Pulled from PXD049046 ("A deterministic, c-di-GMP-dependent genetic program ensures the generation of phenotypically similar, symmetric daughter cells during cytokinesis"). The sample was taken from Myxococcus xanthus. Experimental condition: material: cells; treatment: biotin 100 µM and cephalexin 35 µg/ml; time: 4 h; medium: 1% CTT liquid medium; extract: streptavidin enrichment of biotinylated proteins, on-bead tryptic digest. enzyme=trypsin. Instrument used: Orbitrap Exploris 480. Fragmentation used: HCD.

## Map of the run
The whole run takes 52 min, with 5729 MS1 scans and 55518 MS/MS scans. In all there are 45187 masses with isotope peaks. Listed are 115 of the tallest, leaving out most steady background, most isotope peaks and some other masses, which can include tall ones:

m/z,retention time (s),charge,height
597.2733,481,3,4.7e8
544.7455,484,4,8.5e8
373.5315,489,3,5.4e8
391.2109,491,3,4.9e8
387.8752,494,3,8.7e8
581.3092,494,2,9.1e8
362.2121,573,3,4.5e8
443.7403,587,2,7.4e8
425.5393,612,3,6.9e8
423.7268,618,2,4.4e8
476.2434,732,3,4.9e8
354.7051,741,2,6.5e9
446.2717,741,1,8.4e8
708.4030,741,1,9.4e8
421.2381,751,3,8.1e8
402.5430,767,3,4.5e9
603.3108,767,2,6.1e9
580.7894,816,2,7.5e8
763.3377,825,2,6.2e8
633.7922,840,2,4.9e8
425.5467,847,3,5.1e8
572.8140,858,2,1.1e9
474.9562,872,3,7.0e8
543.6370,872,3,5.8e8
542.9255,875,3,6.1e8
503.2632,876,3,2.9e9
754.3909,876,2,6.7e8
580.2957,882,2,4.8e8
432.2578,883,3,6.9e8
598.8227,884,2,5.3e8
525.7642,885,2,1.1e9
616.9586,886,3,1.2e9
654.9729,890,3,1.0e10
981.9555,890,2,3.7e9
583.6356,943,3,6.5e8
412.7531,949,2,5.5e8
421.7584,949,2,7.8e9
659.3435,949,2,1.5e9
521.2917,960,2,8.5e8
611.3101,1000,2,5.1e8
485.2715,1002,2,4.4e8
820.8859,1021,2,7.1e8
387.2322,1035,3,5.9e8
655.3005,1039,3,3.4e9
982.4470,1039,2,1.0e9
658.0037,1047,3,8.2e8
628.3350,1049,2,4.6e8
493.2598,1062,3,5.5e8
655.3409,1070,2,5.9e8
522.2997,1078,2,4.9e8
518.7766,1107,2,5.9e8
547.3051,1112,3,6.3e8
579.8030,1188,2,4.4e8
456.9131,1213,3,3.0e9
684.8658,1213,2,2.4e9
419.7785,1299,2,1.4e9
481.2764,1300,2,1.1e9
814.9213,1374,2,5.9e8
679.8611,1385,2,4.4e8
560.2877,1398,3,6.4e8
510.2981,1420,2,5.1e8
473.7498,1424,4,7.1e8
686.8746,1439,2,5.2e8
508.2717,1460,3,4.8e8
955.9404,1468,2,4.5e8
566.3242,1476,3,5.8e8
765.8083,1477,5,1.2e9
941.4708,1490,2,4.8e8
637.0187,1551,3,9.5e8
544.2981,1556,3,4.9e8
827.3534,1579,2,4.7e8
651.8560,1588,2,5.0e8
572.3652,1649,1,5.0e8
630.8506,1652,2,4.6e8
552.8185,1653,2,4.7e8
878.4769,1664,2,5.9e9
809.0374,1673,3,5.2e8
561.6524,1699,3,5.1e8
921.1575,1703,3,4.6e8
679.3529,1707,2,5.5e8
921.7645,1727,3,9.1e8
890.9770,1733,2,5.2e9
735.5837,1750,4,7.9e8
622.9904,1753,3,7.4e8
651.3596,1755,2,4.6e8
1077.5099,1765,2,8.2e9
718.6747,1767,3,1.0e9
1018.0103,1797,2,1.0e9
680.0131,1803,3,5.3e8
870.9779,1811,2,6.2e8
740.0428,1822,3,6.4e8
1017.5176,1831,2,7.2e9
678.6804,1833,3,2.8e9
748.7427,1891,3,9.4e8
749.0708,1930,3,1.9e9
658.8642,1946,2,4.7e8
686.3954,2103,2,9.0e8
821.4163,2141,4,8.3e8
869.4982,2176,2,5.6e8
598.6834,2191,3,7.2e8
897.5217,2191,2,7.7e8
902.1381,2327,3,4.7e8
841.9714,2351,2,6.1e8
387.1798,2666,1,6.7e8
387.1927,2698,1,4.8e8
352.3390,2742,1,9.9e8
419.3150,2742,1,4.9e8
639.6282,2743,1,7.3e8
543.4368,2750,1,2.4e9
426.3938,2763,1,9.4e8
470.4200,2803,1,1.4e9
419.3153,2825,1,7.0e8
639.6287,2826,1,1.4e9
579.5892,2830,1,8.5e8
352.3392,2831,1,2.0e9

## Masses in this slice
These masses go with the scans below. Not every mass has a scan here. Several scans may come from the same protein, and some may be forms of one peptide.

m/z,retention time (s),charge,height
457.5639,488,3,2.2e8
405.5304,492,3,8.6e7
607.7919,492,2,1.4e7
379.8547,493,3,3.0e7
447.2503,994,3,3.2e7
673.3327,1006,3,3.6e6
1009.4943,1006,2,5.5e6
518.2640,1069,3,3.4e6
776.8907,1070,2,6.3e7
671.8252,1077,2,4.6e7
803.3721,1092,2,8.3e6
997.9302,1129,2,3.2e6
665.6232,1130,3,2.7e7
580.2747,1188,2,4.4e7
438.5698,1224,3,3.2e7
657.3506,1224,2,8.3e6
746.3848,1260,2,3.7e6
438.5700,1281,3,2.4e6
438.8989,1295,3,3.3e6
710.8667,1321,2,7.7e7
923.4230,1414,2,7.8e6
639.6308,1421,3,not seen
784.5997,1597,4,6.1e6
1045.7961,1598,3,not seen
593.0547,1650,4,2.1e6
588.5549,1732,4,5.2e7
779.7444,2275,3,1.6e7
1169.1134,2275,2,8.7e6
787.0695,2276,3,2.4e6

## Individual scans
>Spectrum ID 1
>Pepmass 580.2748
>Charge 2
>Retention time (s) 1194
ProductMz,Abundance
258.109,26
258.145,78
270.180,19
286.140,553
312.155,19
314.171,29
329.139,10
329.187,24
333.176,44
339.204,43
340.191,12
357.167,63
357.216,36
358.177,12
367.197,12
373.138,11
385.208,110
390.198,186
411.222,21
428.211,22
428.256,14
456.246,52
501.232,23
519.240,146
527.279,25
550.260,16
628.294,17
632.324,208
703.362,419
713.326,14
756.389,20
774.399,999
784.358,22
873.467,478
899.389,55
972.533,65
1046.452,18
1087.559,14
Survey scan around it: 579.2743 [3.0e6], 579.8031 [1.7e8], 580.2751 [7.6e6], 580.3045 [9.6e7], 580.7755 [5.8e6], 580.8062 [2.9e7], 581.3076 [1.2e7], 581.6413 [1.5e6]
Peak labels:
550.260,y_4
713.326,y_5
357.167,y_5²⁺
784.358,y_6
899.389,y_7
1046.452,y_8
358.177,b_3-H2O
Peptide call: IFDAYYPDR
Probability correct: 0.90
Source protein: DUF2088 domain-containing protein (HNV28_14815, A0A7Y4HDI6)
Probably mixed in: ADVVAALEGGEK (2+), giving b_3 286.140, y_3 333.176, b_4 385.208, y_4 390.198, b_5 456.246, y_5 519.240, b_6 527.279, y_6 632.324, y_7 703.362, y_8 774.399, y_9 873.467, y_10 972.533, y_11 1087.559

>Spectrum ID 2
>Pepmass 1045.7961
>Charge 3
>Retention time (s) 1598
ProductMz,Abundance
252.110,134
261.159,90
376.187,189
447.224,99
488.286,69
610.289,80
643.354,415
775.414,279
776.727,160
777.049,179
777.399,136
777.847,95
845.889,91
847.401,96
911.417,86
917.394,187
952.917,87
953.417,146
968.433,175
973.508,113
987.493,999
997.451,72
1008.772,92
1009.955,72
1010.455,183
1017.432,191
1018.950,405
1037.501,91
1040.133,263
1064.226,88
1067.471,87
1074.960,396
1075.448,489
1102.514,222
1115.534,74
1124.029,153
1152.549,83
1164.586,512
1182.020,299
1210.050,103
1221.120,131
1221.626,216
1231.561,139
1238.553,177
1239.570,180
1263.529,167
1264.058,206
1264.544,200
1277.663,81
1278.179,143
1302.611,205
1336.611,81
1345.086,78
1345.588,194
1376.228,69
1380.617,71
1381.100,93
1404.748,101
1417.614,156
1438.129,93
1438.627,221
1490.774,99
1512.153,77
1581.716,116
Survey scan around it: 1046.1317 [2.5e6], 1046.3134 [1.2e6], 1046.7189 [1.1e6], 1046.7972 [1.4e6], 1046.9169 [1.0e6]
Peak labels:
488.286,y_4
775.414,y_7
987.493,y_9
1102.514,y_10
1231.561,y_11
1302.611,y_12
1417.614,y_13
777.847,y_14²⁺
1182.020,y_20²⁺
1345.086,y_22²⁺
1380.617,y_23²⁺
1438.129,y_24²⁺
261.159,b_2
376.187,b_3
447.224,b_4
610.289,b_5
1581.716,b_12
917.394,b_14²⁺
952.917,b_15²⁺
1017.432,b_16²⁺
1074.960,b_17²⁺
1067.471,y_18-NH3²⁺
1040.133,p-NH3³⁺
252.110,internal NH
953.417,b_15²⁺ isotope
1345.588,y_22²⁺ isotope
1438.627,y_24²⁺ isotope
Peptide call: IFDAYYPDRYYNHDAEDPDGMVALER
Probability correct: 0.99
Source protein: DUF2088 domain-containing protein (HNV28_14815, A0A7Y4HDI6)

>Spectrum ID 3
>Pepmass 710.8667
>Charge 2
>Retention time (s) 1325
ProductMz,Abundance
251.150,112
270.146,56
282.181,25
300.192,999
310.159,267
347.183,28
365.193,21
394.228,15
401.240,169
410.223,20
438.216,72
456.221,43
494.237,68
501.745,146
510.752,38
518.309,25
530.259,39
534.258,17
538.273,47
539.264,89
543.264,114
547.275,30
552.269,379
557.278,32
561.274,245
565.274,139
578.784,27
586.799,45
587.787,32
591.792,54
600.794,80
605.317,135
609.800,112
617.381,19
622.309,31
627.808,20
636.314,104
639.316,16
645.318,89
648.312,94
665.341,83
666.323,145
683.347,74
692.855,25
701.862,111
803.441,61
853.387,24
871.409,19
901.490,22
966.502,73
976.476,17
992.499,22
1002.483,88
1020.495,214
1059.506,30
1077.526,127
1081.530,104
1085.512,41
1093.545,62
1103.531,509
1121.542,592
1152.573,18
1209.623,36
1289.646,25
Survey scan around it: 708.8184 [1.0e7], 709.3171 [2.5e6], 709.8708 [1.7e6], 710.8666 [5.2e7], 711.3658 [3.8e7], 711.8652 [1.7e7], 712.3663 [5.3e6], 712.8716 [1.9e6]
Peak labels:
300.192,y_3
401.240,y_4
251.150,b_2
365.193,b_3
494.237,b_4
565.274,b_5
666.323,b_6
1020.495,b_7
510.752,b_7²⁺
1121.542,b_8
561.274,b_8²⁺
609.800,b_9²⁺
645.318,b_10²⁺
282.181,y_3-H2O
1152.573,y_9-H2O
347.183,b_3-H2O
648.312,b_6-H2O
1002.483,b_7-H2O
501.745,b_7-H2O²⁺
1103.531,b_8-H2O
552.269,b_8-H2O²⁺
600.794,b_9-H2O²⁺
636.314,b_10-H2O²⁺
992.499,a_7
1093.545,a_8
701.862,p-H2O²⁺
270.146,internal TPA
539.264,internal TK[+226.0776]T-H2O
557.278,internal TK[+226.0776]T
Peptide call: HLNEATK[+226.0776]TPAL
Probability correct: 0.90
Source protein: Uncharacterized protein (MXAN_2454, Q1D9J9)

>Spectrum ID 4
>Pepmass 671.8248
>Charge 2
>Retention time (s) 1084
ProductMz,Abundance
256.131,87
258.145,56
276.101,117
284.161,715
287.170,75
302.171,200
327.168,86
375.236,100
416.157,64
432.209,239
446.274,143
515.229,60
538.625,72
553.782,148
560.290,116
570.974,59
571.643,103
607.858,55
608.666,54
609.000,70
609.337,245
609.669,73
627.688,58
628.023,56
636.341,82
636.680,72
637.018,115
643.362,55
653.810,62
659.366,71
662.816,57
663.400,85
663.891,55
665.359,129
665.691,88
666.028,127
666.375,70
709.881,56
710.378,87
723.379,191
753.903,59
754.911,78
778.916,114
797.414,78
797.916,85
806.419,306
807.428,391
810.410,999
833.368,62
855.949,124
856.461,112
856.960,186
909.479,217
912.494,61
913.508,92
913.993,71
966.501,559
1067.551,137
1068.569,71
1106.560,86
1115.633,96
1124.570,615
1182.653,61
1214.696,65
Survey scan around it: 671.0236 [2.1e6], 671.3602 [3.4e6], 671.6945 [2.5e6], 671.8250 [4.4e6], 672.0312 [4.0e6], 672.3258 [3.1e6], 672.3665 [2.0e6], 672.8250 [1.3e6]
Peak labels:
375.236,y_3
446.274,y_4
609.337,y_5
723.379,y_6
810.410,y_7
909.479,y_8
966.501,y_9
1067.551,y_10
1124.570,y_11
276.101,b_3
1106.560,y_11-H2O
553.782,y_11-H2O²⁺
416.157,b_5-H2O
515.229,b_6-H2O
662.816,p-H2O²⁺
258.145,internal TGV
Peptide call: SMGTGVSNYASLR
Probability correct: 0.99
Source protein: DUF2088 domain-containing protein (HNV28_14815, A0A7Y4HDI6)

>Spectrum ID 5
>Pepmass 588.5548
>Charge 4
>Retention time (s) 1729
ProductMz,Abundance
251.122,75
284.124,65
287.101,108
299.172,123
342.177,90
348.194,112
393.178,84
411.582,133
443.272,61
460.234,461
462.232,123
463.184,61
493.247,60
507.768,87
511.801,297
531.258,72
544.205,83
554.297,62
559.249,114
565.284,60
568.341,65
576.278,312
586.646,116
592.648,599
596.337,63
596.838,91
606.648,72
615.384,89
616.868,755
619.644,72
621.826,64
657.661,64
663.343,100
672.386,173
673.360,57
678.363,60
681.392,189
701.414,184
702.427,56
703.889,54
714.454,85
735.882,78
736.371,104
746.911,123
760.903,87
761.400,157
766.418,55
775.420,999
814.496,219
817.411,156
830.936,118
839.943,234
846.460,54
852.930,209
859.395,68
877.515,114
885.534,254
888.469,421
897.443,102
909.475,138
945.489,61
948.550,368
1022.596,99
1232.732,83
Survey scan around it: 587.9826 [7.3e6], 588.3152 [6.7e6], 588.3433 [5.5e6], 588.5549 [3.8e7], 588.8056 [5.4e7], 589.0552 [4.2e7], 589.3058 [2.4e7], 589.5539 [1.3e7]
Peak labels:
460.234,y_4
701.414,y_6
814.496,y_7
885.534,y_8
443.272,y_8²⁺
1022.596,y_9
511.801,y_9²⁺
568.341,y_10²⁺
1232.732,y_11
616.868,y_11²⁺
411.582,y_11³⁺
681.392,y_12²⁺
746.911,y_13²⁺
775.420,y_14²⁺
839.943,y_15²⁺
888.469,y_16²⁺
592.648,y_16³⁺
945.489,y_17²⁺
348.194,b_3
462.232,b_4
576.278,b_5
859.395,b_8
672.386,y_12-H2O²⁺
766.418,y_14-H2O²⁺
830.936,y_15-H2O²⁺
559.249,b_5-NH3
284.124,internal PEG
342.177,internal INN
544.205,internal PEGME
Peptide call: YAINNPEGMEPLHALLKPGMR
Probability correct: 0.99
Source protein: DUF2088 domain-containing protein (HNV28_14815, A0A7Y4HDI6)
Probably mixed in: VQAYVLDVLR (2+), giving b_3 299.172, y_5 615.384, y_6 714.454, y_7 877.515, y_8 948.550

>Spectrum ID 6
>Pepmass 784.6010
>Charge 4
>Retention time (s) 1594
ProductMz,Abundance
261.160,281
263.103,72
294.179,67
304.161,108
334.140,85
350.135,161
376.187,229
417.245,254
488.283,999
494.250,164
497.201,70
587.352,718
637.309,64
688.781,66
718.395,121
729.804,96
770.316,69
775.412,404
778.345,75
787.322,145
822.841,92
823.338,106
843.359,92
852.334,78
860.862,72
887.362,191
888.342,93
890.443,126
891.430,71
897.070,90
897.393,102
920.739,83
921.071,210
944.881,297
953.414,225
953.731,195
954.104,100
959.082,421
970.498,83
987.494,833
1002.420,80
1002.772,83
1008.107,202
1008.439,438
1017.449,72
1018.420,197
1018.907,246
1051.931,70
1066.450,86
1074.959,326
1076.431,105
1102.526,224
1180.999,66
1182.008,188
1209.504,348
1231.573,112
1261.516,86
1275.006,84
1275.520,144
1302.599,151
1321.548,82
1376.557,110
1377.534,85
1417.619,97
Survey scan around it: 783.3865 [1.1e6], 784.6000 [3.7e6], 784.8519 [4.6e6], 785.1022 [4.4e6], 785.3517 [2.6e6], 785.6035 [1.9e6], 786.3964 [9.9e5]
The same neutral mass as scan 2, in a different charge state and at about the same time. Shared peaks include that scan's y_4, y_7, y_9, y_10, y_11, y_12, y_13 and y_20²⁺.
Peak labels:
304.161,y_2
417.245,y_3
488.283,y_4
587.352,y_5
294.179,y_5²⁺
718.395,y_6
775.412,y_7
890.443,y_8
987.494,y_9
494.250,y_9²⁺
1102.526,y_10
1231.573,y_11
1302.599,y_12
1417.619,y_13
1182.008,y_20²⁺
897.070,y_22³⁺
920.739,y_23³⁺
959.082,y_24³⁺
1008.107,y_25³⁺
261.160,b_2
376.187,b_3
1017.449,b_16²⁺
1074.959,b_17²⁺
1180.999,b_19²⁺
1209.504,b_20²⁺
1275.006,b_21²⁺
1008.439,b_16-H2O²⁺
1066.450,b_17-NH3²⁺
263.103,internal FD
334.140,internal FDA
350.135,internal DAY
497.201,internal FDAY
921.071,y_23³⁺ isotope
Peptide call: IFDAYYPDRYYNHDAEDPDGMVALER
Probability correct: 0.99
Source protein: DUF2088 domain-containing protein (HNV28_14815, A0A7Y4HDI6)

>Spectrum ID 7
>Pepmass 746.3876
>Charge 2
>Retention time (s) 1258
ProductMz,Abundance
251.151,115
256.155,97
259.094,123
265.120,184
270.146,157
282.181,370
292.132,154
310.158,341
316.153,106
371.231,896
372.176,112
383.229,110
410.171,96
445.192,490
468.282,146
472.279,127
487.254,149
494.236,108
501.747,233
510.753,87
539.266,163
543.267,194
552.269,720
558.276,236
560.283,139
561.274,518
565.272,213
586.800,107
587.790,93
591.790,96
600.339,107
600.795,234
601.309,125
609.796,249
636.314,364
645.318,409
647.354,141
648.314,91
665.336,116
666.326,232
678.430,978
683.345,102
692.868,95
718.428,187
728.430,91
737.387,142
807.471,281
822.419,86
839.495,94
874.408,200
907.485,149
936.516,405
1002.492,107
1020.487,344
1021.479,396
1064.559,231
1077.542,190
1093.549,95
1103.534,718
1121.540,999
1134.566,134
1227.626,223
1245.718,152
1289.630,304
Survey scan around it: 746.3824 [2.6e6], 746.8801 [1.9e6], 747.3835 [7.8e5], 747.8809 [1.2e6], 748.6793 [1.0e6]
Against scan 3, this peptide measures about 71.04 Da heavier. Shared peaks include that scan's b_5, b_6, b_7, b_7²⁺, b_8, b_8²⁺, b_9²⁺ and b_10²⁺. Moved by the same mass: scan 3's y_3 to 371.231 (y_4 here), y_4 to 472.279 (y_5 here).
Peak labels:
371.231,y_4
472.279,y_5
251.151,b_2
494.236,b_4
565.272,b_5
666.326,b_6
1020.487,b_7
510.753,b_7²⁺
1121.540,b_8
561.274,b_8²⁺
609.796,b_9²⁺
1289.630,b_10
645.318,b_10²⁺
648.314,b_6-H2O
1002.492,b_7-H2O
501.747,b_7-H2O²⁺
1103.534,b_8-H2O
552.269,b_8-H2O²⁺
600.795,b_9-H2O²⁺
636.314,b_10-H2O²⁺
1093.549,a_8
737.387,p-H2O²⁺
270.146,internal TPA
282.181,internal PAL
383.229,internal TPAL
Peptide call: HLNEATK[+226.0776]TPALA
Probability correct: 0.90
Source protein: Uncharacterized protein (MXAN_2454, Q1D9J9)

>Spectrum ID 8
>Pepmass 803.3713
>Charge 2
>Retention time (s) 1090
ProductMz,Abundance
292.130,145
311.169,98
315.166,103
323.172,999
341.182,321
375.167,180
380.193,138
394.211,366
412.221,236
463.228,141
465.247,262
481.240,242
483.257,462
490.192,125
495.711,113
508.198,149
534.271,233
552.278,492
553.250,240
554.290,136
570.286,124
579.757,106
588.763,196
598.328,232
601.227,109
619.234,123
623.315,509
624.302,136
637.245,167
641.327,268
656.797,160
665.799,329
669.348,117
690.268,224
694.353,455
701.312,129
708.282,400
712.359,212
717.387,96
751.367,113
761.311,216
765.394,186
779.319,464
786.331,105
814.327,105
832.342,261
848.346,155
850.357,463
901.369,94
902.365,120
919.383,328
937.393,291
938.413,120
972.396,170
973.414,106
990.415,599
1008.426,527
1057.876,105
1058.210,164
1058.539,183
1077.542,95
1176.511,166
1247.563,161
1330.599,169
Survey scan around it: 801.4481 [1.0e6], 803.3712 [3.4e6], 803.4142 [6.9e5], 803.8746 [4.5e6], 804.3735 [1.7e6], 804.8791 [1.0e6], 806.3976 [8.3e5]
Peak labels:
598.328,y_7
669.348,y_8
292.130,b_3
508.198,b_5
637.245,b_6
708.282,b_7
779.319,b_8
850.357,b_9
937.393,b_10
1008.426,b_11
1176.511,b_13
1247.563,b_14
341.182,y_4-H2O
412.221,y_5-H2O
483.257,y_6-H2O
375.167,b_4-H2O
490.192,b_5-H2O
619.234,b_6-H2O
690.268,b_7-H2O
761.311,b_8-H2O
832.342,b_9-H2O
919.383,b_10-H2O
990.415,b_11-H2O
1330.599,b_15-H2O
311.169,internal APAA
315.166,internal AATA
Peptide call: GFSTDEAAASAPAATAAP
Probability correct: 0.99
Source protein: Uncharacterized protein (MXAN_2454, Q1D9J9)

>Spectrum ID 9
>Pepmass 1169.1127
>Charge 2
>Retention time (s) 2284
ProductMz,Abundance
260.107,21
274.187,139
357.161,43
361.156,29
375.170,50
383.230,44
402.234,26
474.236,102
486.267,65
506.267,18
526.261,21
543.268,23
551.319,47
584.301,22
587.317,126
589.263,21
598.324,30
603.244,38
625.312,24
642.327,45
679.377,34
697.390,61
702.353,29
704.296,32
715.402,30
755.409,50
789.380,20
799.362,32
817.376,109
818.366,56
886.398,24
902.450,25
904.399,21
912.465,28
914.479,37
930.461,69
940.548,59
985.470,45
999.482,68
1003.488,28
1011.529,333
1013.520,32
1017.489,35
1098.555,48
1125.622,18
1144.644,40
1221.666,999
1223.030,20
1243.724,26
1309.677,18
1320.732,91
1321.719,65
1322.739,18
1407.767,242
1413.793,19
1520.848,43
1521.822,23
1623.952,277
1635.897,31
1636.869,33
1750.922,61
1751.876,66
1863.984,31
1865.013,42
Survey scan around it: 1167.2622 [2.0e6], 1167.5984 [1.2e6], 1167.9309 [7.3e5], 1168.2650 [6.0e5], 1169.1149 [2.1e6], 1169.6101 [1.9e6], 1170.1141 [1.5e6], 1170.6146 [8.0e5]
Peak labels:
274.187,y_2
486.267,y_4
914.479,y_8
1011.529,y_9
1221.666,y_11
1320.732,y_12
1407.767,y_13
1520.848,y_14
1635.897,y_15
1863.984,y_17
375.170,b_3
474.236,b_4
587.317,b_5
702.353,b_6
817.376,b_7
930.461,b_8
1017.489,b_9
1750.922,b_16
357.161,b_3-H2O
799.362,b_7-H2O
999.482,b_9-H2O
1098.555,b_10-H2O
789.380,a_7
260.107,internal C[+57.0215]V
361.156,internal TC[+57.0215]V
Peptide call: LTC[+57.0215]VIDDISVPLPPMVTPDVR
Probability correct: 0.99
Source protein: DUF2088 domain-containing protein (HNV28_14815, A0A7Y4HDI6)
Probably mixed in: VLAGSSTVPIAVVGFPLGASLPSAK (2+), giving y_4 402.234, b_8 715.402, y_10 940.548, y_12 1144.644, y_17 1623.952

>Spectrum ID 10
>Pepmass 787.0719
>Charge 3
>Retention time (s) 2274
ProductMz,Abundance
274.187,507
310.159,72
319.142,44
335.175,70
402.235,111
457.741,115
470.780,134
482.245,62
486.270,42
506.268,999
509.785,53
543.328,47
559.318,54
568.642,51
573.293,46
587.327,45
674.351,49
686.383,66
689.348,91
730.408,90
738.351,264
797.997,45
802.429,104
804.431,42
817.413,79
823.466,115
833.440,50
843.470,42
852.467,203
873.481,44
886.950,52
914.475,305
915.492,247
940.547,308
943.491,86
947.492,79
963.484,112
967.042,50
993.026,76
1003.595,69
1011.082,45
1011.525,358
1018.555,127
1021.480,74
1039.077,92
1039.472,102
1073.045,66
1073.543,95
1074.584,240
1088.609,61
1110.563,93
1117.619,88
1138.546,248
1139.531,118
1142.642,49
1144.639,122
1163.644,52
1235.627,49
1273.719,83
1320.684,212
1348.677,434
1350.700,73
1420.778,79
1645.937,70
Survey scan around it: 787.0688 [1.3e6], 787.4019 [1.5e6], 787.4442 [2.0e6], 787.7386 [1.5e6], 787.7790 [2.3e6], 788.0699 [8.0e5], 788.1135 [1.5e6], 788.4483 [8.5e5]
Relative to scan 9, the neutral mass is about 21.98 Da heavier. Recurring here: that scan's b_5, y_2, y_4, y_8 and y_9. Shifted by that mass: scan 9's b_9 to 1039.472.
Peak labels:
274.187,y_2
486.270,y_4
686.383,y_6
817.413,y_7
914.475,y_8
457.741,y_8²⁺
1011.525,y_9
506.268,y_9²⁺
886.950,y_16²⁺
943.491,y_17²⁺
993.026,y_18²⁺
1073.045,y_19²⁺
587.327,b_5
1039.472,b_9
1138.546,b_10
1348.677,b_12
1021.480,b_9-H2O
1320.684,a_12
1073.543,y_19²⁺ isotope
Peptide call: LTC[+57.0215]VIDDISVPLPPMVTPDVR, carrying a sodium ion in place of a proton (+21.982 Da) at an undetermined site
Probability correct: 0.90
Source protein: DUF2088 domain-containing protein (HNV28_14815, A0A7Y4HDI6)

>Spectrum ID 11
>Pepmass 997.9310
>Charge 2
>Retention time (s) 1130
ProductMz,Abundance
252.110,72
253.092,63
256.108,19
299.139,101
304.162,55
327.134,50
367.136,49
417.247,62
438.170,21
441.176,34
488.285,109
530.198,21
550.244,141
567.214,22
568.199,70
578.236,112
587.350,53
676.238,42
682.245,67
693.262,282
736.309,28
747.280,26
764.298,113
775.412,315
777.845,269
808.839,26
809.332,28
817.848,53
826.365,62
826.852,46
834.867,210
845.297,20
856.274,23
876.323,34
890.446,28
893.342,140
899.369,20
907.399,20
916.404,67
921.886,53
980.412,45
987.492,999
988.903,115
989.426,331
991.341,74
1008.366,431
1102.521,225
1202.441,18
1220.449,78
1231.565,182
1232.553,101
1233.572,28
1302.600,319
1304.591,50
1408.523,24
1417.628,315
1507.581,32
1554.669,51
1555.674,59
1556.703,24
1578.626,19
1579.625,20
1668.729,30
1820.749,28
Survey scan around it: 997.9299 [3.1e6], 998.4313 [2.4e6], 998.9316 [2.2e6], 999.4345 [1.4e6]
Against scan 2, this peptide measures about 1140.52 Da lighter. Shared peaks include scan 2's y_4, y_7, y_9, y_10, y_11, y_12, y_13 and y_14²⁺.
Peak labels:
304.162,y_2
417.247,y_3
488.285,y_4
587.350,y_5
775.412,y_7
890.446,y_8
987.492,y_9
1102.521,y_10
1231.565,y_11
1302.600,y_12
1417.628,y_13
1554.669,y_14
777.845,y_14²⁺
1668.729,y_15
834.867,y_15²⁺
916.404,y_16²⁺
327.134,b_2
441.176,b_3
578.236,b_4
693.262,b_5
764.298,b_6
893.342,b_7
1008.366,b_8
1220.449,b_10
1408.523,b_12
1507.581,b_13
1578.626,b_14
1820.749,b_16
907.399,y_16-H2O²⁺
676.238,b_5-NH3
747.280,b_6-NH3
876.323,b_7-NH3
991.341,b_8-NH3
1202.441,b_10-H2O
299.139,a_2
550.244,a_4
736.309,a_6
989.426,p-NH3²⁺
252.110,internal NH
253.092,internal HD
367.136,internal NHD
438.170,internal NHDA
530.198,internal YNHD
1555.674,y_14 isotope
1579.625,b_14 isotope
Peptide call: YYNHDAEDPDGMVALER
Probability correct: 0.99
Source protein: DUF2088 domain-containing protein (HNV28_14815, A0A7Y4HDI6)

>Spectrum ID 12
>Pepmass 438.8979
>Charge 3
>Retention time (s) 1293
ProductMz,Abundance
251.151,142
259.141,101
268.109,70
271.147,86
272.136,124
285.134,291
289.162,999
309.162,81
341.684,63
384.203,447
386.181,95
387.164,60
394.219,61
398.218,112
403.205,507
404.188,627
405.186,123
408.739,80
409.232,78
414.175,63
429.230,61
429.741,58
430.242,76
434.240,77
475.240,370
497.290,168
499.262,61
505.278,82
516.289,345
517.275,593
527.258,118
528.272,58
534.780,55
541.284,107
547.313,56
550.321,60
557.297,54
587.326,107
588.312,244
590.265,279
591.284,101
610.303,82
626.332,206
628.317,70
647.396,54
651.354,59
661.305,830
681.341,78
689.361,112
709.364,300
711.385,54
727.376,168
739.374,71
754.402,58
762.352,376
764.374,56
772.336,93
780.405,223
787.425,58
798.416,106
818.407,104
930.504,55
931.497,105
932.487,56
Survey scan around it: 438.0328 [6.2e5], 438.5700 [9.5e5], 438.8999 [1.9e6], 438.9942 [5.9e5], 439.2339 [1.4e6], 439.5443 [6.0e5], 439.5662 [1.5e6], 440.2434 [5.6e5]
Peak labels:
289.162,y_2
404.188,y_3
517.275,y_4
259.141,y_4²⁺
588.312,y_5
689.361,y_6
818.407,y_7
931.497,y_8
534.780,y_9²⁺
384.203,b_3
497.290,b_4
626.332,b_5
727.376,b_6
798.416,b_7
272.136,y_2-NH3
386.181,y_3-H2O
387.164,y_3-NH3
499.262,y_4-H2O
709.364,b_6-H2O
780.405,b_7-H2O
251.151,internal HI
285.134,internal FH
398.218,internal FHI
Peptide call: VFHIETALN[+0.9840]NR
Probability correct: 0.98
Source protein: DUF2088 domain-containing protein (HNV28_14815, A0A7Y4HDI6)

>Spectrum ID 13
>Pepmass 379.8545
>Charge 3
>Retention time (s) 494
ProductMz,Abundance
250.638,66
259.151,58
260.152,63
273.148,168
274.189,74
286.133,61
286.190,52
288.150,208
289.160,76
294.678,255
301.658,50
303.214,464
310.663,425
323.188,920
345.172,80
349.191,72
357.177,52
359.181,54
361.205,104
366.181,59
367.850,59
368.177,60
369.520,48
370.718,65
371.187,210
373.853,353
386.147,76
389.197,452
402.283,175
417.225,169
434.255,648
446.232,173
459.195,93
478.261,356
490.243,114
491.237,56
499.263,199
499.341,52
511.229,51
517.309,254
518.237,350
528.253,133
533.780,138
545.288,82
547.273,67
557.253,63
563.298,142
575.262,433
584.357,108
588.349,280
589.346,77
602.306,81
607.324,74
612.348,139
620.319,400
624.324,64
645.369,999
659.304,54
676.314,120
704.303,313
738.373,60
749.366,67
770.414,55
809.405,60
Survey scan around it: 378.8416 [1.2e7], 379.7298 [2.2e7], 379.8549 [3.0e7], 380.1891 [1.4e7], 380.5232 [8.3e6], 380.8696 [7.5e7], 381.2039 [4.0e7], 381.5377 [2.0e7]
Peak labels:
303.214,y_2
434.255,y_3
563.298,y_4
620.319,y_5
310.663,y_5²⁺
749.366,y_6
288.150,b_2
389.197,b_3
518.237,b_4
575.262,b_5
704.303,b_6
286.190,y_2-NH3
417.225,y_3-NH3
545.288,y_4-H2O
273.148,y_4-H2O²⁺
602.306,y_5-H2O
301.658,y_5-H2O²⁺
366.181,y_6-H2O²⁺
371.187,b_3-H2O
557.253,b_5-H2O
260.152,a_2
361.205,a_3
490.243,a_4
676.314,a_6
373.853,p-H2O³⁺
Peptide call: RMTEGEMKR
Probability correct: 0.99
Source protein: DUF2088 domain-containing protein (HNV28_14815, A0A7Y4HDI6)
Probably mixed in: LGADKVR (2+), giving y_2 274.189, b_4 357.177, y_3 402.283, y_4 517.309, y_5 588.349, y_6 645.369

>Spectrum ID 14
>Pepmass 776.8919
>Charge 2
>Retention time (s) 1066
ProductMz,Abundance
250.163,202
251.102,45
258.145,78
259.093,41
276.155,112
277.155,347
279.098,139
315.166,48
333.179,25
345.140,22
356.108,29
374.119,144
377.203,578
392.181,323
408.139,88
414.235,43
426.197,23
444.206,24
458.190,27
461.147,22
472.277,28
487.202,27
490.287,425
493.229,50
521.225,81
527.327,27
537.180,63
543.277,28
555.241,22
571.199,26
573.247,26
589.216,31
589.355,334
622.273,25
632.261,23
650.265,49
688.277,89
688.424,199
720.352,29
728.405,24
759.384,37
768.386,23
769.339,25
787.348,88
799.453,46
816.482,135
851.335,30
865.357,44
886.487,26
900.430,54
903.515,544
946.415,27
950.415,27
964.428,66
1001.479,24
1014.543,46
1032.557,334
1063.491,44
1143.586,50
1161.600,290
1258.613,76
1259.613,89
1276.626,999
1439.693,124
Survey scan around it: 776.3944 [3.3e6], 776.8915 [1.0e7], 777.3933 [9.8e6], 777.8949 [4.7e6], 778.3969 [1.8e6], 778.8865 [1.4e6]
Peak labels:
276.155,y_2
377.203,y_3
490.287,y_4
589.355,y_5
688.424,y_6
816.482,y_7
903.515,y_8
1032.557,y_9
1161.600,y_10
1276.626,y_11
1439.693,y_12
720.352,y_12²⁺
277.155,b_2
392.181,b_3
521.225,b_4
650.265,b_5
865.357,b_7
964.428,b_8
1063.491,b_9
258.145,y_2-H2O
472.277,y_4-H2O
799.453,y_7-NH3
886.487,y_8-NH3
1014.543,y_9-H2O
1143.586,y_10-H2O
1258.613,y_11-H2O
632.261,b_5-H2O
946.415,b_8-H2O
1259.613,b_11-H2O
493.229,a_4
622.273,a_5
251.102,internal YD-CO
259.093,internal EE
279.098,internal YD
315.166,internal SQV
345.140,internal ESQ
356.108,internal DEE-H2O
374.119,internal DEE
408.139,internal YDE
414.235,internal SQVV
444.206,internal ESQV
537.180,internal YDEE
Peptide call: LYDEESQVVITEK
Probability correct: 0.99
Source protein: DUF2088 domain-containing protein (HNV28_14815, A0A7Y4HDI6)

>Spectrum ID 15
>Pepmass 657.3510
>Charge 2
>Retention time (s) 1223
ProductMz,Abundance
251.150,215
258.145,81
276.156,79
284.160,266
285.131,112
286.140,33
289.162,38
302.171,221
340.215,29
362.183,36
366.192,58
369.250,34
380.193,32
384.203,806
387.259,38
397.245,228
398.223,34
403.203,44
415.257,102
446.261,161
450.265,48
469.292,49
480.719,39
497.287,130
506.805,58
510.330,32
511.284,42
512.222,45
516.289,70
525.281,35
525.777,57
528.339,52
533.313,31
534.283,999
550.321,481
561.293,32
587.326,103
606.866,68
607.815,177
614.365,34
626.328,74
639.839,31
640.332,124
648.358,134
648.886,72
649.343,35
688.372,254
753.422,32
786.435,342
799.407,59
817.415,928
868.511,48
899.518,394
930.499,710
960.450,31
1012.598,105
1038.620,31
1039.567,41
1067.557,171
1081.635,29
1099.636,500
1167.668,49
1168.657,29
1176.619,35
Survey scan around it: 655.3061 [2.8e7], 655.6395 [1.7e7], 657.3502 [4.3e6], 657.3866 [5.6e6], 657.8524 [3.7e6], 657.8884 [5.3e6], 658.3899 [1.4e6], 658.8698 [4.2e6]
Relative to scan 12, the neutral mass is about 0.98 Da lighter. The peaks in common include that scan's b_3, b_4, b_5 and y_2. Shifted by that mass: that scan's y_3 to 403.203, y_4 to 516.289, y_5 to 587.326, y_6 to 688.372, y_7 to 817.415.
Peak labels:
289.162,y_2
403.203,y_3
516.289,y_4
587.326,y_5
688.372,y_6
817.415,y_7
930.499,y_8
1067.557,y_9
534.283,y_9²⁺
607.815,y_10²⁺
384.203,b_3
497.287,b_4
626.328,b_5
799.407,y_7-H2O
525.281,y_9-H2O²⁺
366.192,b_3-H2O
561.293,b_10-H2O²⁺
469.292,a_4
251.150,internal HI
362.183,internal HIE-H2O
380.193,internal HIE
Peptide call: VFHIETALNNR
Probability correct: 0.99
Source protein: DUF2088 domain-containing protein (HNV28_14815, A0A7Y4HDI6)
Probably mixed in: TLSIIKPDGLEK (2+), giving y_2 276.156, b_3 302.171, b_4 415.257, y_4 446.261, b_5 528.339, y_7 786.435, b_8 868.511, y_8 899.518, y_9 1012.598, b_10 1038.620, y_10 1099.636, b_11 1167.668

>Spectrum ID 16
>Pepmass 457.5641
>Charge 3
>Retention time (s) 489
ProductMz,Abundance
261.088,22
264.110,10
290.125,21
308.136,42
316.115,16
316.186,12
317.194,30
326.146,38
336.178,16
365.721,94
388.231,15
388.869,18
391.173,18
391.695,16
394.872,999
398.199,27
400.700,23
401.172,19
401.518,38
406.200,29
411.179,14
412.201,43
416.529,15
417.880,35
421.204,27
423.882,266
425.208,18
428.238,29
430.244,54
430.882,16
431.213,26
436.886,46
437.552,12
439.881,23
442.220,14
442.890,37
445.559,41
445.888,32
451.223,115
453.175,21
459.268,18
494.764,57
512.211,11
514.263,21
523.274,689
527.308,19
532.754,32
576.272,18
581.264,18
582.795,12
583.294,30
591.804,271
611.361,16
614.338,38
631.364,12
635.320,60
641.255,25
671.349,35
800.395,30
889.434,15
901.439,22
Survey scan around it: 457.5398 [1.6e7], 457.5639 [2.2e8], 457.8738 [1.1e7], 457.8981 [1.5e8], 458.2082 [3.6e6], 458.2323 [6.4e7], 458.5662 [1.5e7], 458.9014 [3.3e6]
Peak labels:
631.364,y_5
316.186,y_5²⁺
365.721,y_6²⁺
430.244,y_7²⁺
494.764,y_8²⁺
523.274,y_9²⁺
591.804,y_10²⁺
394.872,y_10³⁺
635.320,y_11²⁺
423.882,y_11³⁺
326.146,b_3
512.211,b_5
641.255,b_6
428.238,y_3-NH3
527.308,y_4-NH3
614.338,y_5-NH3
582.795,y_10-H2O²⁺
583.294,y_10-NH3²⁺
308.136,b_3-H2O
316.115,internal GEE
453.175,internal HGEE
Peptide call: TSHGEEVSVNRR
Probability correct: 0.99
Source protein: DUF2088 domain-containing protein (HNV28_14815, A0A7Y4HDI6)

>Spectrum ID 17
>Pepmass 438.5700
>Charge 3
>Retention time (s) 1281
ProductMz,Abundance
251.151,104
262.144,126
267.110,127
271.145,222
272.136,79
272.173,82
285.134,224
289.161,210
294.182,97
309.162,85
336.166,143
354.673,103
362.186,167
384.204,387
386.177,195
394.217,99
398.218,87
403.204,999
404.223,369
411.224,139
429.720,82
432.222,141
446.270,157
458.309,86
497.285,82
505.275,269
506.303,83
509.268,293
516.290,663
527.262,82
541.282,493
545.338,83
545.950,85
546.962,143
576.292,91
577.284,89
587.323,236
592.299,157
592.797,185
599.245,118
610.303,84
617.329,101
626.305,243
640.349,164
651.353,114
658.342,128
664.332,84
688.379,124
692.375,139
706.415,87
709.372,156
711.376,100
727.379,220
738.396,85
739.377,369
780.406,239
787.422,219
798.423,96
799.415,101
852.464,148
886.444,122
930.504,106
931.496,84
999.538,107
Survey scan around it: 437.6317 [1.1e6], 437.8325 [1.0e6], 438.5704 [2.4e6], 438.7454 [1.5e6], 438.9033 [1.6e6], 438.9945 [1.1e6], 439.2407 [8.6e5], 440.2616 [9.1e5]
Same neutral mass as scan 15, in a different charge state. The peaks in common include that scan's b_3, b_4, y_2, y_3, y_4, y_5, y_6 and y_8.
Peak labels:
289.161,y_2
403.204,y_3
516.290,y_4
587.323,y_5
688.379,y_6
930.504,y_8
384.204,b_3
497.285,b_4
727.379,b_6
798.423,b_7
272.136,y_2-NH3
386.177,y_3-NH3
799.415,y_7-H2O
709.372,b_6-H2O
780.406,b_7-H2O
398.218,internal FHI
527.262,internal FHIE
Peptide call: VFHIETALNNR
Probability correct: 0.99
Source protein: DUF2088 domain-containing protein (HNV28_14815, A0A7Y4HDI6)

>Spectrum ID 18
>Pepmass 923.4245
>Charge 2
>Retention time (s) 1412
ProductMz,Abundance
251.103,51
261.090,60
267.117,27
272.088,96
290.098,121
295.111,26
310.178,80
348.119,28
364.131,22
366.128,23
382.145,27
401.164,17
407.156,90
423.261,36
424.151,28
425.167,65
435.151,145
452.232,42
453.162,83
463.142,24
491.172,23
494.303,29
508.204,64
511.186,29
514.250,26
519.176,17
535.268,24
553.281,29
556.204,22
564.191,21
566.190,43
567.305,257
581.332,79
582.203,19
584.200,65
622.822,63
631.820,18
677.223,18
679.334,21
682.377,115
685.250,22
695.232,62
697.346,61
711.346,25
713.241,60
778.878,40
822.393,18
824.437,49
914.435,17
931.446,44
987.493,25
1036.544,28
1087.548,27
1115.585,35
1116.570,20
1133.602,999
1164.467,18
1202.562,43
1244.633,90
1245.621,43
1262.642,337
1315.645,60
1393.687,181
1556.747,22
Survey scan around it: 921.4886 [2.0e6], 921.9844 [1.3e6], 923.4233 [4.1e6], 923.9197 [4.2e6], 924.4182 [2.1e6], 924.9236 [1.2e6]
Peak labels:
310.178,y_2
423.261,y_3
581.332,y_5
682.377,y_6
1036.544,y_7
1133.602,y_8
567.305,y_8²⁺
1262.642,y_9
631.820,y_9²⁺
1393.687,y_10
697.346,y_10²⁺
1556.747,y_11
778.878,y_11²⁺
822.393,y_12²⁺
290.098,b_3
453.162,b_4
584.200,b_5
713.241,b_6
1164.467,b_8
1115.585,y_8-H2O
1116.570,y_8-NH3
1244.633,y_9-H2O
1245.621,y_9-NH3
622.822,y_9-H2O²⁺
272.088,b_3-H2O
435.151,b_4-H2O
566.190,b_5-H2O
695.232,b_6-H2O
425.167,a_4
556.204,a_5
685.250,a_6
251.103,internal SY
261.090,internal ME
267.117,internal YM-CO
295.111,internal YM
348.119,internal DSY-H2O
364.131,internal SYM-H2O
366.128,internal DSY
382.145,internal SYM
424.151,internal YME
452.232,internal PK[+226.0776]
511.186,internal SYME
535.268,internal PK[+226.0776]T-H2O
553.281,internal PK[+226.0776]T
711.346,internal PK[+226.0776]TSA
824.437,internal PK[+226.0776]TSAL
Peptide call: SDSYMEPK[+226.0776]TSALYK
Probability correct: 0.90
Source protein: DUF2088 domain-containing protein (HNV28_14815, A0A7Y4HDI6)

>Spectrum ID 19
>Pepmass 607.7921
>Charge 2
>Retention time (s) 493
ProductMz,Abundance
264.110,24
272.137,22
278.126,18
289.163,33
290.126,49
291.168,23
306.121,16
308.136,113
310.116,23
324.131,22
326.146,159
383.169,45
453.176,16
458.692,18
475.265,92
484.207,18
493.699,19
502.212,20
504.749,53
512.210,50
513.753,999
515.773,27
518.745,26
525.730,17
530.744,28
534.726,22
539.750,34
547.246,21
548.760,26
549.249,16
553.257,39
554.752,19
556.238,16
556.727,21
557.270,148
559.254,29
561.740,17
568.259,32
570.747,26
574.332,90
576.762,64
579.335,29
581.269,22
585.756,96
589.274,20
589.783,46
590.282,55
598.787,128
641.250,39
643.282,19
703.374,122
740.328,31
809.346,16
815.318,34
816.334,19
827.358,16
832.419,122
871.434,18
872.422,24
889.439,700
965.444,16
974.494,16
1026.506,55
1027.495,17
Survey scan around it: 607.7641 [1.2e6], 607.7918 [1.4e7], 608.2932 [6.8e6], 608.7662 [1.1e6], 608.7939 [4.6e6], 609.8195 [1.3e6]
Relative to scan 16, the neutral mass is about 156.10 Da lighter. Recurring here: scan 16's b_3, b_5 and b_6. Shifted by that mass, divided by the ion's charge: scan 16's y_5 to 475.265 (y_4 here), y_10²⁺ to 513.753 (y_9²⁺ here), y_11²⁺ to 557.270 (y_10²⁺ here).
Peak labels:
289.163,y_2
475.265,y_4
574.332,y_5
703.374,y_6
832.419,y_7
889.439,y_8
1026.506,y_9
513.753,y_9²⁺
557.270,y_10²⁺
326.146,b_3
383.169,b_4
512.210,b_5
641.250,b_6
740.328,b_7
827.358,b_8
272.137,y_2-NH3
871.434,y_8-H2O
872.422,y_8-NH3
504.749,y_9-H2O²⁺
548.760,y_10-NH3²⁺
308.136,b_3-H2O
809.346,b_8-H2O
598.787,p-H2O²⁺
306.121,internal HGE-H2O
324.131,internal HGE
453.176,internal HGEE
Peptide call: TSHGEEVSVNR
Probability correct: 0.99
Source protein: DUF2088 domain-containing protein (HNV28_14815, A0A7Y4HDI6)

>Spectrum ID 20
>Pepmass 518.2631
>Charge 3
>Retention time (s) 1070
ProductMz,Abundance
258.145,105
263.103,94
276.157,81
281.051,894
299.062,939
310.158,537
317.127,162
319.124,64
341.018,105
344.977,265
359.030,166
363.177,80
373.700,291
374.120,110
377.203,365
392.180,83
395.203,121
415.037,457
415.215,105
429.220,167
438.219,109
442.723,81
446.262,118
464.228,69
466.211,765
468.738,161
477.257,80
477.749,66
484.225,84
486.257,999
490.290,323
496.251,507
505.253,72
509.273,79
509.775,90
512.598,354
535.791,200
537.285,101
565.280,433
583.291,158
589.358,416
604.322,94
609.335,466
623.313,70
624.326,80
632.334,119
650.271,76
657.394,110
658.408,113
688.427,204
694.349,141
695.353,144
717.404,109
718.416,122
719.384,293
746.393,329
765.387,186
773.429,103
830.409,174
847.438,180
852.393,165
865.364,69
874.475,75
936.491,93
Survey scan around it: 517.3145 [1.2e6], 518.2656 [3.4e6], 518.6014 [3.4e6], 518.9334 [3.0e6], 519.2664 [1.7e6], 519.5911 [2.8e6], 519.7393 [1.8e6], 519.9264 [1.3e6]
The same neutral mass as scan 14, at another charge and at about the same time. Recurring here: that scan's b_3, b_5, b_7, y_2, y_3, y_4, y_5 and y_6.
Peak labels:
276.157,y_2
377.203,y_3
490.290,y_4
589.358,y_5
688.427,y_6
392.180,b_3
650.271,b_5
865.364,b_7
258.145,y_2-H2O
Peptide call: LYDEESQVVITEK
Probability correct: 0.90
Source protein: DUF2088 domain-containing protein (HNV28_14815, A0A7Y4HDI6)

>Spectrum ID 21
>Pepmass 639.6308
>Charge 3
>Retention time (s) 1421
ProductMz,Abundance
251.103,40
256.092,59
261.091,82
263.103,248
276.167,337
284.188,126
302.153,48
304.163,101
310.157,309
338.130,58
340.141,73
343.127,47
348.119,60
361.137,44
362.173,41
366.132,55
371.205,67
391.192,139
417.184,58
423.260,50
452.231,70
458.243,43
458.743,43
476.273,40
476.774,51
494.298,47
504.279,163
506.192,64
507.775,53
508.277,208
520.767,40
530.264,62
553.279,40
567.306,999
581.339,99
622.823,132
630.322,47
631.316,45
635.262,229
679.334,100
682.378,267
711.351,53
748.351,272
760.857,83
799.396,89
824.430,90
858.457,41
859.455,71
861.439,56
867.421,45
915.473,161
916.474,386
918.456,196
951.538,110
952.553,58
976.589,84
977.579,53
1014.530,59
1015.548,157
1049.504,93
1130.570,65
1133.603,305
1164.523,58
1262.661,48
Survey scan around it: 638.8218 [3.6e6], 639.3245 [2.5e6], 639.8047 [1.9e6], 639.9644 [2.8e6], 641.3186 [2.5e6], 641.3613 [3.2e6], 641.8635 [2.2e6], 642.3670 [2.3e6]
Relative to scan 18, the neutral mass is about 71.04 Da heavier. Shared peaks include scan 18's y_3, y_6, y_8 and y_8²⁺. Moved by the same mass: scan 18's b_3 to 361.137 (b_4 here).
Peak labels:
423.260,y_3
494.298,y_4
682.378,y_6
1133.603,y_8
567.306,y_8²⁺
361.137,b_4
622.823,y_9-H2O²⁺
256.092,b_3-H2O
343.127,b_4-H2O
506.192,b_5-H2O
348.119,internal DSY-H2O
366.132,internal DSY
553.279,internal PK[+226.0776]T
711.351,internal PK[+226.0776]TSA
824.430,internal PK[+226.0776]TSAL
Peptide call: ASDSYMEPK[+226.0776]TSALYK
Probability correct: 0.90
Source protein: DUF2088 domain-containing protein (HNV28_14815, A0A7Y4HDI6)

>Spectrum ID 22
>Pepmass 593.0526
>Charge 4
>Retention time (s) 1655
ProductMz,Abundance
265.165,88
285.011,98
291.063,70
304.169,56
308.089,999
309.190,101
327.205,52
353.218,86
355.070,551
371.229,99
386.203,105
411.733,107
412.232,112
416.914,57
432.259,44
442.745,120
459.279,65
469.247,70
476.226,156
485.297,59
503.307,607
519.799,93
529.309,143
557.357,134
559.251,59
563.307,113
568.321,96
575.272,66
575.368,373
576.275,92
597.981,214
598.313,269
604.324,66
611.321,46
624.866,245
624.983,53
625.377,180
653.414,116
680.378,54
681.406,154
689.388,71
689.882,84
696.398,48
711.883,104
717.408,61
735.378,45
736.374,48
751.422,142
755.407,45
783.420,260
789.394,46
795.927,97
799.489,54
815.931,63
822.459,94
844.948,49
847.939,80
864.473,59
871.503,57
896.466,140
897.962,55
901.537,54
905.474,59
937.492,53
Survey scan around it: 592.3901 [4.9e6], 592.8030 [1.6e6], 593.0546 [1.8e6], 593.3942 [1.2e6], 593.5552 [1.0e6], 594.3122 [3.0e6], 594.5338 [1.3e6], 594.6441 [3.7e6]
Peak labels:
476.226,y_4
604.324,y_5
717.408,y_6
901.537,y_8
519.799,y_9²⁺
624.866,y_11²⁺
416.914,y_11³⁺
689.388,y_12²⁺
783.420,y_14²⁺
847.939,y_15²⁺
896.466,y_16²⁺
597.981,y_16³⁺
735.378,y_20³⁺
576.275,b_5
412.232,y_4-CH4SO
653.414,y_6-CH4SO
680.378,y_12-H2O²⁺
751.422,y_14-CH4SO²⁺
864.473,y_16-CH4SO²⁺
559.251,b_5-NH3
937.492,b_17-H2O²⁺
598.313,y_16³⁺ isotope
Peptide call: YAINNPEGMEPLHALLKPGM[+15.9949]R selected as M+2
Probability correct: 0.55
Competing matches: YAINNPEGMEPLHALLKP[+15.9949]GMR selected as M+2 0.30; YAIN[+0.9840]NPEGMEPLHALLKPGM[+15.9949]R selected as M+1 0.05; YAINN[+0.9840]PEGMEPLHALLKPGM[+15.9949]R selected as M+1 0.05
Source protein: DUF2088 domain-containing protein (HNV28_14815, A0A7Y4HDI6)

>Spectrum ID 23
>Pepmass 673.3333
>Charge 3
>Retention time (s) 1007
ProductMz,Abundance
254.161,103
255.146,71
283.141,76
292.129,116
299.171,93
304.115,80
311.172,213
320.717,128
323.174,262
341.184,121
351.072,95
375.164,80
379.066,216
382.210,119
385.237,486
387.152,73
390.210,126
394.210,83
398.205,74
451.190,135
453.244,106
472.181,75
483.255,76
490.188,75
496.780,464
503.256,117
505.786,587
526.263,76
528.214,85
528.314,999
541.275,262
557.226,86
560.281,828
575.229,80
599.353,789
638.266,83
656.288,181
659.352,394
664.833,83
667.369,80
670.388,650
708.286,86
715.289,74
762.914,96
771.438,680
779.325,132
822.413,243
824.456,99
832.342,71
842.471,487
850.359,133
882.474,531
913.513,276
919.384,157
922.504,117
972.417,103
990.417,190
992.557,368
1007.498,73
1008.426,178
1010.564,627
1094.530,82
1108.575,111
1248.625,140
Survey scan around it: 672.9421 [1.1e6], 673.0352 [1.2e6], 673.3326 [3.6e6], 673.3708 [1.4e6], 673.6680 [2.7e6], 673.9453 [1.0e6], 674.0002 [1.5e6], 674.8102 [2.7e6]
Relative to scan 8, this peptide measures about 412.25 Da heavier. The peaks in common include scan 8's b_3, b_7, b_8, b_9 and b_11. Shifted by that mass: that scan's y_7 to 1010.564 (y_12 here).
Peak labels:
528.314,y_6
599.353,y_7
670.388,y_8
771.438,y_9
842.471,y_10
913.513,y_11
1010.564,y_12
505.786,y_12²⁺
292.129,b_3
708.286,b_7
779.325,b_8
850.359,b_9
1008.426,b_11
824.456,y_10-H2O
992.557,y_12-H2O
496.780,y_12-H2O²⁺
375.164,b_4-H2O
490.188,b_5-H2O
832.342,b_9-H2O
919.384,b_10-H2O
990.417,b_11-H2O
304.115,internal STD
311.172,internal APAA
341.184,internal PAAT
382.210,internal PAAAA
387.152,internal DEAA
483.255,internal PAATAA
Peptide call: GFSTDEAAASAPAATAAPAAAAK
Probability correct: 0.99
Source protein: Uncharacterized protein (MXAN_2454, Q1D9J9)

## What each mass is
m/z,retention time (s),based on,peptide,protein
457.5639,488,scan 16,TSHGEEVSVNRR,DUF2088 domain-containing protein (A0A7Y4HDI6)
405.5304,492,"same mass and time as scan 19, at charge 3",TSHGEEVSVNR,DUF2088 domain-containing protein (A0A7Y4HDI6)
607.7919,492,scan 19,TSHGEEVSVNR,DUF2088 domain-containing protein (A0A7Y4HDI6)
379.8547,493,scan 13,RMTEGEMKR,DUF2088 domain-containing protein (A0A7Y4HDI6)
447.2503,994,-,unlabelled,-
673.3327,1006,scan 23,GFSTDEAAASAPAATAAPAAAAK,Uncharacterized protein (Q1D9J9)
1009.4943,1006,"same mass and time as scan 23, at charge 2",GFSTDEAAASAPAATAAPAAAAK,Uncharacterized protein (Q1D9J9)
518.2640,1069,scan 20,LYDEESQVVITEK,DUF2088 domain-containing protein (A0A7Y4HDI6)
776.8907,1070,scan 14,LYDEESQVVITEK,DUF2088 domain-containing protein (A0A7Y4HDI6)
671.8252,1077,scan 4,SMGTGVSNYASLR,DUF2088 domain-containing protein (A0A7Y4HDI6)
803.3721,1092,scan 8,GFSTDEAAASAPAATAAP,Uncharacterized protein (Q1D9J9)
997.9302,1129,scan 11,YYNHDAEDPDGMVALER,DUF2088 domain-containing protein (A0A7Y4HDI6)
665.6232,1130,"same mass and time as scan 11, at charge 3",YYNHDAEDPDGMVALER,DUF2088 domain-containing protein (A0A7Y4HDI6)
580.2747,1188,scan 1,IFDAYYPDR,DUF2088 domain-containing protein (A0A7Y4HDI6)
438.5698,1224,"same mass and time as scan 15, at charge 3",VFHIETALNNR,DUF2088 domain-containing protein (A0A7Y4HDI6)
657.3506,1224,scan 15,VFHIETALNNR,DUF2088 domain-containing protein (A0A7Y4HDI6)
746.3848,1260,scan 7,HLNEATK[+226.0776]TPALA,Uncharacterized protein (Q1D9J9)
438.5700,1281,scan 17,VFHIETALNNR,DUF2088 domain-containing protein (A0A7Y4HDI6)
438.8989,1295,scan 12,VFHIETALN[+0.9840]NR,DUF2088 domain-containing protein (A0A7Y4HDI6)
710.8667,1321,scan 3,HLNEATK[+226.0776]TPAL,Uncharacterized protein (Q1D9J9)
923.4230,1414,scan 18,SDSYMEPK[+226.0776]TSALYK,DUF2088 domain-containing protein (A0A7Y4HDI6)
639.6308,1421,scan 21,ASDSYMEPK[+226.0776]TSALYK,DUF2088 domain-containing protein (A0A7Y4HDI6)
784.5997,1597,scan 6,IFDAYYPDRYYNHDAEDPDGMVALER,DUF2088 domain-containing protein (A0A7Y4HDI6)
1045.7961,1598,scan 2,IFDAYYPDRYYNHDAEDPDGMVALER,DUF2088 domain-containing protein (A0A7Y4HDI6)
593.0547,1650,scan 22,YAINNPEGMEPLHALLKPGM[+15.9949]R selected as M+2 (modification uncertain),DUF2088 domain-containing protein (A0A7Y4HDI6)
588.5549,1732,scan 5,YAINNPEGMEPLHALLKPGMR,DUF2088 domain-containing protein (A0A7Y4HDI6)
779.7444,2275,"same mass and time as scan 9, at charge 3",LTC[+57.0215]VIDDISVPLPPMVTPDVR,DUF2088 domain-containing protein (A0A7Y4HDI6)
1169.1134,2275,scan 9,LTC[+57.0215]VIDDISVPLPPMVTPDVR,DUF2088 domain-containing protein (A0A7Y4HDI6)
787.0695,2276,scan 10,"LTC[+57.0215]VIDDISVPLPPMVTPDVR and a sodium ion in place of a proton (+21.982 Da), position not fixed by the fragments",DUF2088 domain-containing protein (A0A7Y4HDI6)

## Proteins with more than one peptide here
- Scans 1, 2, 4, 5, 6, 9, 10, 11, 12, 13, 14, 15, 16, 17, 18, 19, 20, 21 and 22: 13 peptides of DUF2088 domain-containing protein (HNV28_14815, A0A7Y4HDI6). These scans cover residues 10-22, 65-106, 136-144, 150-187, 210-222, 232-246 and 261-271 of its 536 residues.
- Scans 3, 7, 8 and 23: 4 peptides of Uncharacterized protein (MXAN_2454, Q1D9J9). These scans cover residues 79-90 and 111-133 of its 193 residues.